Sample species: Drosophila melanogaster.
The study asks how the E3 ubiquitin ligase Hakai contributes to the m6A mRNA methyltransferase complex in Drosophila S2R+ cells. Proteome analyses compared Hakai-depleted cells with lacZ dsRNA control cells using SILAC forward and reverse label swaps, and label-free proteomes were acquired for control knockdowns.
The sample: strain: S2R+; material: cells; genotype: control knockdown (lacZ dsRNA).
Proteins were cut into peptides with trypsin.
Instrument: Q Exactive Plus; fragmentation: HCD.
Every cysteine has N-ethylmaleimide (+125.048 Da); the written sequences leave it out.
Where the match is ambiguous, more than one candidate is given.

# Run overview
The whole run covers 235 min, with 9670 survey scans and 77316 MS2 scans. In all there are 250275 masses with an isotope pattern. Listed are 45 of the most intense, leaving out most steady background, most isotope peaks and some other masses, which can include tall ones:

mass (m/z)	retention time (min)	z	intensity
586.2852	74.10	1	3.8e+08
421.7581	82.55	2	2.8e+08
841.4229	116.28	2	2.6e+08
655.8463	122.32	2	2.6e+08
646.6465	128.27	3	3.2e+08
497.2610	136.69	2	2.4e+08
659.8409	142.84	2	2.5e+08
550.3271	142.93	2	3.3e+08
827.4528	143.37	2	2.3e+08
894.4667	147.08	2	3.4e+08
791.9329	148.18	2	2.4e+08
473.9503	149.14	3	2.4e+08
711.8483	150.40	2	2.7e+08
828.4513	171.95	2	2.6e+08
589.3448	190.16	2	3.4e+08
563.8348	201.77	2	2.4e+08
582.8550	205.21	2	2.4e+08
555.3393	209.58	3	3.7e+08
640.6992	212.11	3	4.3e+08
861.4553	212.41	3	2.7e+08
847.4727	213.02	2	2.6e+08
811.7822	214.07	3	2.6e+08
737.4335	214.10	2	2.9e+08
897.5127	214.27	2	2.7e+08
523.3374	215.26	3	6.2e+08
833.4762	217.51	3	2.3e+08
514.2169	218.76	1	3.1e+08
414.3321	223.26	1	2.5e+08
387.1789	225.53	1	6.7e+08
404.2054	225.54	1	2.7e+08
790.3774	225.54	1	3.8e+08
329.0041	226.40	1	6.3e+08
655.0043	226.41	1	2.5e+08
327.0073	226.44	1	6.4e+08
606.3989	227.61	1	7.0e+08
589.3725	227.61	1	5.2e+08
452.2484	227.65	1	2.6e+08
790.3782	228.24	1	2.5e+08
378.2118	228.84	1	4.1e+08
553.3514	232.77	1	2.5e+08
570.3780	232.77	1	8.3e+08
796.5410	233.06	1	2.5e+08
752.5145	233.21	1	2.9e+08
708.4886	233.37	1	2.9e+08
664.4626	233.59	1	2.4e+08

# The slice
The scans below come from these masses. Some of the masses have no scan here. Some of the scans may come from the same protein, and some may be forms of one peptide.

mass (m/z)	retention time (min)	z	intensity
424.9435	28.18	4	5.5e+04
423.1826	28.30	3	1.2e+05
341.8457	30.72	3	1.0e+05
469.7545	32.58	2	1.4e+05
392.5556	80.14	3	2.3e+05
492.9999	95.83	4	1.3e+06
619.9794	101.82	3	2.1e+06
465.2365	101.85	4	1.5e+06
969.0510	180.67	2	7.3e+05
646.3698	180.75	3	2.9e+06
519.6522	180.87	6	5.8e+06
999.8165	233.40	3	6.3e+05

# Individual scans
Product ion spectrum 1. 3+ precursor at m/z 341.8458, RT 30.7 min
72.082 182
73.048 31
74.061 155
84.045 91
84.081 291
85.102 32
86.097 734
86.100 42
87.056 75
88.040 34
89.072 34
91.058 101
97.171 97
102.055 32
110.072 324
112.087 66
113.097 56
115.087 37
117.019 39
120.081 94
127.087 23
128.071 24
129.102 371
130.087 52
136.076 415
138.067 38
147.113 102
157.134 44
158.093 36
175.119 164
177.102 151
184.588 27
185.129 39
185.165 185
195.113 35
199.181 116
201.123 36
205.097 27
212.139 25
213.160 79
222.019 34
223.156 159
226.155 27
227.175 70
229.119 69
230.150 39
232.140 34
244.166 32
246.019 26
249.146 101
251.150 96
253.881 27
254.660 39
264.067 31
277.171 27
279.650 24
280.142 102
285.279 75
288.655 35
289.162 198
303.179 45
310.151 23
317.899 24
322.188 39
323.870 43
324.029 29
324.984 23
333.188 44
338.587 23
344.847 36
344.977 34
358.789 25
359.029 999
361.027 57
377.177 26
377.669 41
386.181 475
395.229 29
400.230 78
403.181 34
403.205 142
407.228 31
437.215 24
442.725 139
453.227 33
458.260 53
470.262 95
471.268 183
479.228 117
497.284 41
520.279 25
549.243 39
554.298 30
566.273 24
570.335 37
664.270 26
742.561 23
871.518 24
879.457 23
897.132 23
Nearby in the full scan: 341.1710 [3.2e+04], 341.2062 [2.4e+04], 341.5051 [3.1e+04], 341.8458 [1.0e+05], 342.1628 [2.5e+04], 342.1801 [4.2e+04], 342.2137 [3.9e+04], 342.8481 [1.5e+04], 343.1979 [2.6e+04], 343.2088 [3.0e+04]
Assigned peaks: y1 at 175.119, y2 at 232.140, y3 at 289.162, y4 at 403.205, y5 at 566.273, b2 at 230.150, b4 at 458.260, y1-NH3 at 158.093, y4-NH3 at 386.181, y5-NH3 at 549.243, y6-NH3 at 664.270, y8-NH3^2 at 453.227, b2-H2O at 212.139, a1 at 74.061, int KLDY at 520.279, imm. K-NH3 at 84.081, imm. L/I at 86.097, imm. N at 87.056, imm. D at 88.040, imm. R-NH3 at 112.087, imm. Y at 136.076
Top candidate: TKLDYNGGR
Match probability: 0.99
Source protein: SD08104p (CG9302, Q960C0)

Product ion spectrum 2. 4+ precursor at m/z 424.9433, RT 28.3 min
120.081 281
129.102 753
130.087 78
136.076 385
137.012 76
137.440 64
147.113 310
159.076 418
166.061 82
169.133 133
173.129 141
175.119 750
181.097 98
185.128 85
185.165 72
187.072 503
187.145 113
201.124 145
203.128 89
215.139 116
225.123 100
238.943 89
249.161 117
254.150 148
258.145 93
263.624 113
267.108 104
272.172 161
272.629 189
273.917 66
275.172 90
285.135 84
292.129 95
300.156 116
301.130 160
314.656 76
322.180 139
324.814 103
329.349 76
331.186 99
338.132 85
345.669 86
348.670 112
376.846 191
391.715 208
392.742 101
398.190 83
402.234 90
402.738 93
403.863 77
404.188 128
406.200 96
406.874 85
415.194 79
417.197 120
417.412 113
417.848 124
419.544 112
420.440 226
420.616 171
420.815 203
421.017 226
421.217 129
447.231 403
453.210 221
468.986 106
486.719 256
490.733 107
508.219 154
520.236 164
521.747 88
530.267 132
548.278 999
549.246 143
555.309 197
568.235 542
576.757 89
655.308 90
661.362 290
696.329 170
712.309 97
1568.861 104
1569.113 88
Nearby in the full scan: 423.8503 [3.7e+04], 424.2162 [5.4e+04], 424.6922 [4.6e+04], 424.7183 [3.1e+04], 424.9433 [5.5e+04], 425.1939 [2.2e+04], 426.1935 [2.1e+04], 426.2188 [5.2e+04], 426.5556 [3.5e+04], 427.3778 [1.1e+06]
Assigned peaks: y1 at 175.119, y3 at 453.210, y4 at 568.235, y5 at 696.329, y5^2 at 348.670, y6^2 at 417.197, y7^2 at 490.733, y9^2 at 576.757, y12^3 at 520.236, b2 at 301.130, b4^2 at 272.629, b9^3 at 376.846, b4-H2O^2 at 263.624, p-NH3^4 at 420.440, imm. F at 120.081, imm. Y at 136.076
Top candidate: HYKDGDFHKDYDR via the M+1 peak
Match probability: 0.99
Source protein: SD08104p (CG9302, Q960C0)

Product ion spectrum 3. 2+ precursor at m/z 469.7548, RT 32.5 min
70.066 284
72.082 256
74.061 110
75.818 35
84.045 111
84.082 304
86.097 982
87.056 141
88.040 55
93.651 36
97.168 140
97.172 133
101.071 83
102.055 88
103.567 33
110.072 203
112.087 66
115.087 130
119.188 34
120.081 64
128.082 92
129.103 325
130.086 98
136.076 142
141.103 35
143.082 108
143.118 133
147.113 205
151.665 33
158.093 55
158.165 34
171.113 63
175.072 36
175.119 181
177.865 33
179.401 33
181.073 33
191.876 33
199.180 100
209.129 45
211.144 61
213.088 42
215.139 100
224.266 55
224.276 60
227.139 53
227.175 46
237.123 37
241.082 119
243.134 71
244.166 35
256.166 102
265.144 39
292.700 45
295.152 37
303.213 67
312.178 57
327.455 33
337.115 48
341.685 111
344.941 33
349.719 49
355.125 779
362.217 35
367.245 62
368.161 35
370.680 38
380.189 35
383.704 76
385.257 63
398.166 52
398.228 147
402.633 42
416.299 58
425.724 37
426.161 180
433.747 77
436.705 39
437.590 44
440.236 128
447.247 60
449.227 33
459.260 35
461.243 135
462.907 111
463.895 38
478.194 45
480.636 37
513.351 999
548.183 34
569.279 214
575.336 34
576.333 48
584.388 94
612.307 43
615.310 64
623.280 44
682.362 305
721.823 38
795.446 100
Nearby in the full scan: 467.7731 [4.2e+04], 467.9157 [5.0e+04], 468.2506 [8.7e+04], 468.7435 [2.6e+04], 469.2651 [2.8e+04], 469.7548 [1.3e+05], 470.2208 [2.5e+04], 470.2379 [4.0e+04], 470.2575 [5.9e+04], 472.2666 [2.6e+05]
Assigned peaks: y1 at 147.113, y2 at 303.213, y3 at 416.299, y4 at 513.351, y5 at 584.388, y5^2 at 292.700, y6^2 at 349.719, b2 at 241.082, b3 at 355.125, b4 at 426.161, y1-H2O at 129.103, y1-NH3 at 130.086, b3-H2O at 337.115, a1 at 84.045, a2 at 213.088, a4 at 398.166, p-NH3^2 at 461.243, int PIR at 367.245, imm. P at 70.066, imm. K-NH3 at 84.082, imm. L/I at 86.097, imm. N at 87.056, imm. Q at 101.071, imm. E at 102.055, imm. R-NH3 at 112.087
Top candidate: [-17.0265]-QENAPIRK
Match probability: 0.99
Source protein: SD08104p (CG9302, Q960C0)
Another precursor seems to contribute: AAILEQHR/2 at m/z 469.26, with b2 at 143.082, y1 at 175.119, b3 at 256.166, y2 at 312.178, y3 at 440.236, y4 at 569.279, y5 at 682.362, y6 at 795.446

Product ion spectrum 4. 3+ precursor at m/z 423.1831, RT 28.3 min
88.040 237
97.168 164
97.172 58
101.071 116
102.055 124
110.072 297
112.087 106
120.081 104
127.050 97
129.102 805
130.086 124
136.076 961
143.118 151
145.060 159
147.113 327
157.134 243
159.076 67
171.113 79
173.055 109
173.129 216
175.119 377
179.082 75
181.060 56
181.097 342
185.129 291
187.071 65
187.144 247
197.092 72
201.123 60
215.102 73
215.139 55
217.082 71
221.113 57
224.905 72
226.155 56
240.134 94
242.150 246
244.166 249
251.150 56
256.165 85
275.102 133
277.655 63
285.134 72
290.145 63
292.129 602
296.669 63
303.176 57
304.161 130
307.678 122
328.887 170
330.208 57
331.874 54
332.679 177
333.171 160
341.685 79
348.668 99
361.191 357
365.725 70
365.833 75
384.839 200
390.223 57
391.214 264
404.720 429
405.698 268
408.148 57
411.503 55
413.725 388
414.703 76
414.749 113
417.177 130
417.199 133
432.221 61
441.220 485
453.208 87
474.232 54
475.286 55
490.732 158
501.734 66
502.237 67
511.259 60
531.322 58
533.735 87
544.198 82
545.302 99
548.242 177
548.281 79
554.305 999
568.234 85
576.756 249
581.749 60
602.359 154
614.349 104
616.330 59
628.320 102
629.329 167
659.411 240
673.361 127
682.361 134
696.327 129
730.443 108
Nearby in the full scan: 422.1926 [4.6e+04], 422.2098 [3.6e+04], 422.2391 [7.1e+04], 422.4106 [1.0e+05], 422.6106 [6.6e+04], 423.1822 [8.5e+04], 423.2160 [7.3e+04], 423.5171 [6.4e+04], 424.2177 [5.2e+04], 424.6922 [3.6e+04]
Assigned peaks: y1 at 175.119, y2 at 290.145, y3 at 453.208, y4 at 568.234, y5 at 696.327, y5^2 at 348.668, y6^2 at 417.199, y7^2 at 490.732, y8^2 at 548.242, y8^3 at 365.833, y9^2 at 576.756, y9^3 at 384.839, b2 at 173.055, a1 at 88.040, a2 at 145.060, p-H2O^3 at 417.177, imm. H at 110.072, imm. R-NH3 at 112.087, imm. F at 120.081, imm. Y at 136.076
Top candidate: DGDFHKDYDR
Match probability: 0.99
Source protein: SD08104p (CG9302, Q960C0)
Another precursor seems to contribute: LAAIEAKK/2 at m/z 422.27, with y1 at 147.113, b2 at 185.129, b3 at 256.165, y4 at 475.286, y6 at 659.411, y7 at 730.443

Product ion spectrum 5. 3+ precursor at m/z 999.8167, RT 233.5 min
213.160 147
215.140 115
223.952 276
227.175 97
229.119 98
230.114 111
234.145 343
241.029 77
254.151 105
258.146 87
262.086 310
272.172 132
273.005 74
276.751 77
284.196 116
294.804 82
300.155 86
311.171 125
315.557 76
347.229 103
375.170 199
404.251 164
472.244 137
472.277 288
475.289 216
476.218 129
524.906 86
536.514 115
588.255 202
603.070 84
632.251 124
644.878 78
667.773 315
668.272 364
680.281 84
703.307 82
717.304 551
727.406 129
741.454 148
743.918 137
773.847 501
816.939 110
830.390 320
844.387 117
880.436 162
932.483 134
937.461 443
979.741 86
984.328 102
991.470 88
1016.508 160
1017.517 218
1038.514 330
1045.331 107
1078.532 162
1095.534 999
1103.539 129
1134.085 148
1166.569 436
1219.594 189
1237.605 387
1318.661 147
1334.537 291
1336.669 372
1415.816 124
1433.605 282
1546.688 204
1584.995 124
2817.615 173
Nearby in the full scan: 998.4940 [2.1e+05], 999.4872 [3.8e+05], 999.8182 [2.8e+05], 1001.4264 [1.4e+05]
Assigned peaks: none
Top candidate: none found
Some peaks fit a peptide that may have been co-isolated: NM[+15.9949]ITGTSQADCAVLIVAAGTGEFEAGISK/3 at m/z 999.15, with y2 at 234.145, b2 at 262.086, y3 at 347.229, b3 at 375.170, y4 at 404.251, y5 at 475.289, b4 at 476.218, y8 at 880.436, y9 at 937.461, y10 at 1038.514, y11 at 1095.534, y12 at 1166.569, y13 at 1237.605, b12 at 1334.537, y14 at 1336.669, b13 at 1433.605, b14 at 1546.688

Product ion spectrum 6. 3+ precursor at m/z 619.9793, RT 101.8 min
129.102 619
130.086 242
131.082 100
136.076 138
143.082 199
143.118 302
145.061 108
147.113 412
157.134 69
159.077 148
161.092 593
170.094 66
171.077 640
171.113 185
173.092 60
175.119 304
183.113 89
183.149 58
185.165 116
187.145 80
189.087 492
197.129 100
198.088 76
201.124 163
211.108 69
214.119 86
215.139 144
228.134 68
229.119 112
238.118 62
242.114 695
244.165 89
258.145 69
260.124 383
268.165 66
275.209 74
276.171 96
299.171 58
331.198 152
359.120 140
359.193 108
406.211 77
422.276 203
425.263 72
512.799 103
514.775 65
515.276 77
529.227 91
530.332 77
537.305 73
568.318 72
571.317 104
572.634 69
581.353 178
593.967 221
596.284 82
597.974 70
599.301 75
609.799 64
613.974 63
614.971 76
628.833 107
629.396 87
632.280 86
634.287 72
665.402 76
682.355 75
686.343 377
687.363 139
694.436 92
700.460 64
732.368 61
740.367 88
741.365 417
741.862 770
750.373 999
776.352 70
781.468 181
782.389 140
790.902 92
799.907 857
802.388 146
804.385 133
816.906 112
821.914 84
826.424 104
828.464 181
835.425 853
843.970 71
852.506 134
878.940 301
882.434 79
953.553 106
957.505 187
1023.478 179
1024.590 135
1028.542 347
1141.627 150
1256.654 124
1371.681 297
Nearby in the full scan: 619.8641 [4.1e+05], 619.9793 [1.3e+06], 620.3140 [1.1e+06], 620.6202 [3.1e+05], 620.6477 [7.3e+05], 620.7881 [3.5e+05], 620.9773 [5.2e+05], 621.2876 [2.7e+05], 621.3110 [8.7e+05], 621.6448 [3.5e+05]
Assigned peaks: y1 at 147.113, y2 at 275.209, y3 at 422.276, y4 at 537.305, y5 at 665.402, y6 at 828.464, y7 at 957.505, y8 at 1028.542, y8^2 at 514.775, y9 at 1141.627, y9^2 at 571.317, y10 at 1256.654, y10^2 at 628.833, y11 at 1371.681, y11^2 at 686.343, y12^2 at 750.373, y13^2 at 799.907, y14^2 at 835.425, y15^2 at 878.940, b2 at 189.087, b3 at 260.124, b4 at 359.193, y1-H2O at 129.102, y1-NH3 at 130.086, y12-H2O^2 at 741.365, y12-NH3^2 at 741.862, y13-H2O^2 at 790.902, y14-H2O^2 at 826.424, b2-H2O at 171.077, b3-H2O at 242.114, a2 at 161.092, a4 at 331.198, p-H2O^3 at 613.974, int SA-CO at 131.082, int AV-CO at 143.118, int SA at 159.077, int AV at 171.113, int DI-CO at 201.124, int VQ at 228.134, int DI at 229.119, int SAV at 258.145, int FK at 276.171, int AVQ at 299.171, int QDD at 359.120, imm. Y at 136.076, y8^2 isotope at 515.276
Top candidate: TSAVQDDIAEYKDFKK
Match probability: 0.99
Source protein: SD08104p (CG9302, Q960C0)

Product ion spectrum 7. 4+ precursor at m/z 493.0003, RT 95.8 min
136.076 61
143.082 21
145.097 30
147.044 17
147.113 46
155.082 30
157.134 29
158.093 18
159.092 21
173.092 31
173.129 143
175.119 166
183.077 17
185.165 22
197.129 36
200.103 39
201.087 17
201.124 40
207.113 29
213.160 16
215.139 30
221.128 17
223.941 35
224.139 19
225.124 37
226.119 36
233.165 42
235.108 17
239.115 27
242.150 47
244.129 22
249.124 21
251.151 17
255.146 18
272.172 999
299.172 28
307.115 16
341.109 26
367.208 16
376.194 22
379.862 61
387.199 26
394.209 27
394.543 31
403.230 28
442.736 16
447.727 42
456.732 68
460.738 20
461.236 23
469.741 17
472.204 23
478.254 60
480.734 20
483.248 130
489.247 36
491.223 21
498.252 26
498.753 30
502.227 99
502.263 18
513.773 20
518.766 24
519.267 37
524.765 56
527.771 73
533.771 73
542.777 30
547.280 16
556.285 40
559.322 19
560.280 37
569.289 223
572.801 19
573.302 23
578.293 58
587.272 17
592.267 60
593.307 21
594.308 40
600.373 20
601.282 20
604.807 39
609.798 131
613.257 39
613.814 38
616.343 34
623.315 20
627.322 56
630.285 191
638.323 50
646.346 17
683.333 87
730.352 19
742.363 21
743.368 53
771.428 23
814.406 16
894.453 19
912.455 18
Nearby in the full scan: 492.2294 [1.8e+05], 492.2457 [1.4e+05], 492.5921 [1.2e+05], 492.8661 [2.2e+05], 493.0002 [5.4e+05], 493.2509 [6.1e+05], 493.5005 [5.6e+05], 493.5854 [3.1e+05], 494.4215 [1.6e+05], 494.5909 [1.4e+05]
Assigned peaks: y1 at 175.119, y2 at 272.172, y3 at 387.199, y4 at 502.227, y5 at 630.285, y6 at 743.368, y7 at 814.406, b2 at 239.115, b3 at 367.208, b5 at 593.307, b8 at 912.455, b8^2 at 456.732, b10^2 at 527.771, b11^2 at 578.293, b12^2 at 613.814, y1-NH3 at 158.093, y2-NH3 at 255.146, y5-NH3 at 613.257, b8-H2O at 894.453, b8-H2O^2 at 447.727, b9-H2O^2 at 483.248, b10-H2O^2 at 518.766, b11-H2O^2 at 569.289, b12-H2O^2 at 604.807, int AA at 143.082, int TA-CO at 145.097, int TA-H2O at 155.082, int TA at 173.092, int FT-CO at 221.128, int TAA-H2O at 226.119, int LQ at 242.150, int TAA at 244.129, int FT at 249.124, int LQDD at 472.204, int KPEF at 502.263
Top candidate: HTKPEFTAAATALQDDPR
Match probability: 0.99
Source protein: SD08104p (CG9302, Q960C0)

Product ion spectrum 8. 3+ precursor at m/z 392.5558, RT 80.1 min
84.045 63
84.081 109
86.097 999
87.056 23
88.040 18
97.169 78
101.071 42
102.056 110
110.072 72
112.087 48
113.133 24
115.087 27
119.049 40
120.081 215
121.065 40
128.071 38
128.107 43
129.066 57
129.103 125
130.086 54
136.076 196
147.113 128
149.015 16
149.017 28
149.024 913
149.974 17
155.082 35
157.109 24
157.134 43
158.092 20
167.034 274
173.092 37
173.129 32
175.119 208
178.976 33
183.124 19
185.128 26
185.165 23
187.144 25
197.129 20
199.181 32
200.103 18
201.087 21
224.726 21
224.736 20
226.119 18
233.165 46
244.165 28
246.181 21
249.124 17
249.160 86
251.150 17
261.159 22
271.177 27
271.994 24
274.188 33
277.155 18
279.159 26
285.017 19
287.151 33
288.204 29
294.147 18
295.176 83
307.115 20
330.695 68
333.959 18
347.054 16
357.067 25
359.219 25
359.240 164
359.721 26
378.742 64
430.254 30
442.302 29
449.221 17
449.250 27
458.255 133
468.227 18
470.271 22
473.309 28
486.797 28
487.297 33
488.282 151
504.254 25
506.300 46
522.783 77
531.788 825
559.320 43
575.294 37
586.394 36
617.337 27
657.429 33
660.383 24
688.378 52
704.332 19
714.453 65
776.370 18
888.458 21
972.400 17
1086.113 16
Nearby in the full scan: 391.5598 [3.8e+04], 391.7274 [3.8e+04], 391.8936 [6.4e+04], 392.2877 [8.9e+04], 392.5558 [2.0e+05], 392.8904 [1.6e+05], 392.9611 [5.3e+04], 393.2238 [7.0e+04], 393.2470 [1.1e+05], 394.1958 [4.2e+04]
Assigned peaks: y1 at 175.119, y2 at 288.204, y3 at 359.240, y4 at 488.282, y5 at 559.320, y8^2 at 458.255, y9^2 at 531.788, b2 at 261.159, b5 at 617.337, b6 at 688.378, b8 at 888.458, y1-H2O at 157.109, y1-NH3 at 158.092, y2-NH3 at 271.177, y4-H2O at 470.271, y8-H2O^2 at 449.250, y9-H2O^2 at 522.783, a2 at 233.165, a6 at 660.383, int AI-CO at 157.134, int EA-CO at 173.092, int AI at 185.128, int EA at 201.087, int FREA at 504.254, imm. E-H2O at 84.045, imm. L/I at 86.097, imm. E at 102.056, imm. R-NH3 at 112.087, imm. F at 120.081
Top candidate: IFREAAEAIR
Match probability: 0.99
Source protein: SD08104p (CG9302, Q960C0)

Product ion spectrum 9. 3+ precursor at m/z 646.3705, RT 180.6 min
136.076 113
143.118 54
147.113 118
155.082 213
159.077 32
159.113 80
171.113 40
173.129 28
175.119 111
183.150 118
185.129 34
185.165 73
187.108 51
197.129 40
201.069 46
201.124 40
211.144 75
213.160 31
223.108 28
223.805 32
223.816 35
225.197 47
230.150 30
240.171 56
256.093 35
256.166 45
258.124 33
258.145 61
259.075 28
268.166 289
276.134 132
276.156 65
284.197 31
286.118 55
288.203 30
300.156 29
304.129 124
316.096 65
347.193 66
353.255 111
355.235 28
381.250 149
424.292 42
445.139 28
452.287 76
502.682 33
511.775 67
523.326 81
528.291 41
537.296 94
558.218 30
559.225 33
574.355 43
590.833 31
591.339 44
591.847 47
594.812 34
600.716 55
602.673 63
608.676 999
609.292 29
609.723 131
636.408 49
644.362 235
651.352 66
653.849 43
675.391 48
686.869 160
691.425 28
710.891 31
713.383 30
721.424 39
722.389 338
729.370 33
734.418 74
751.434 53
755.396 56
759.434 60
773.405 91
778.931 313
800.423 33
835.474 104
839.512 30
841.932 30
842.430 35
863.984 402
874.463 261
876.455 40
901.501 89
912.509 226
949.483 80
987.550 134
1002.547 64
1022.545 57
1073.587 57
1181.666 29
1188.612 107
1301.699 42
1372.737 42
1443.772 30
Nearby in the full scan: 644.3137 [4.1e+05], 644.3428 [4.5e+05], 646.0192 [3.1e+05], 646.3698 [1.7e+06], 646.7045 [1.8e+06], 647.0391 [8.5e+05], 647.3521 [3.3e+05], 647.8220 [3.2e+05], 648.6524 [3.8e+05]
Assigned peaks: y1 at 147.113, y2 at 276.156, y3 at 347.193, y6 at 644.362, y7 at 773.405, y8 at 901.501, y9 at 1002.547, y10 at 1073.587, y10^2 at 537.296, y11 at 1188.612, y11^2 at 594.812, y12 at 1301.699, y12^2 at 651.352, y13 at 1372.737, y13^2 at 686.869, y14 at 1443.772, y14^2 at 722.389, y15^2 at 778.931, y16^2 at 835.474, y17^2 at 863.984, y18^2 at 912.509, y18^3 at 608.676, b2 at 211.144, b3 at 268.166, b4 at 381.250, b7 at 636.408, y2-H2O at 258.145, y7-H2O at 755.396, y10-H2O^2 at 528.291, y14-H2O^2 at 713.383, a2 at 183.150, a3 at 240.171, a4 at 353.255, int GL-CO at 143.118, int PG at 155.082, int GL at 171.113, int SI-CO at 173.129, int LA at 185.129, int SI at 201.124, int TK at 230.150, int LAA at 256.166, int GLL at 284.197, int ALD at 300.156, int GLLA at 355.235, int PGLLA at 452.287, int PGLLAA at 523.326
Top candidate: IPGLLAALDATKEPSIAEK
Match probability: 0.99
Source protein: SD08104p (CG9302, Q960C0)

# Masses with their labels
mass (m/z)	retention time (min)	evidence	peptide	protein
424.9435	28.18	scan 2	HYKDGDFHKDYDR via the M+1 peak	SD08104p (Q960C0)
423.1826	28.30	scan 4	DGDFHKDYDR	SD08104p (Q960C0)
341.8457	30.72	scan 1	TKLDYNGGR	SD08104p (Q960C0)
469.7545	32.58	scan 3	[-17.0265]-QENAPIRK	SD08104p (Q960C0)
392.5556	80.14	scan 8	IFREAAEAIR	SD08104p (Q960C0)
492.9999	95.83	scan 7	HTKPEFTAAATALQDDPR	SD08104p (Q960C0)
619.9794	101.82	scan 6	TSAVQDDIAEYKDFKK	SD08104p (Q960C0)
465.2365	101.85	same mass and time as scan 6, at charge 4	TSAVQDDIAEYKDFKK	SD08104p (Q960C0)
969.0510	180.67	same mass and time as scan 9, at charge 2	IPGLLAALDATKEPSIAEK	SD08104p (Q960C0)
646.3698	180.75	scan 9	IPGLLAALDATKEPSIAEK	SD08104p (Q960C0)
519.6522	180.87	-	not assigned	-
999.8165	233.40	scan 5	not assigned	-

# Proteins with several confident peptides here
- Scans 1, 2, 3, 4, 6, 7, 8 and 9: 8 peptides of SD08104p (CG9302, Q960C0). These scans cover residues 22-37, 62-71, 104-116, 207-214, 322-340, 430-447 and 481-489 of its 510 residues.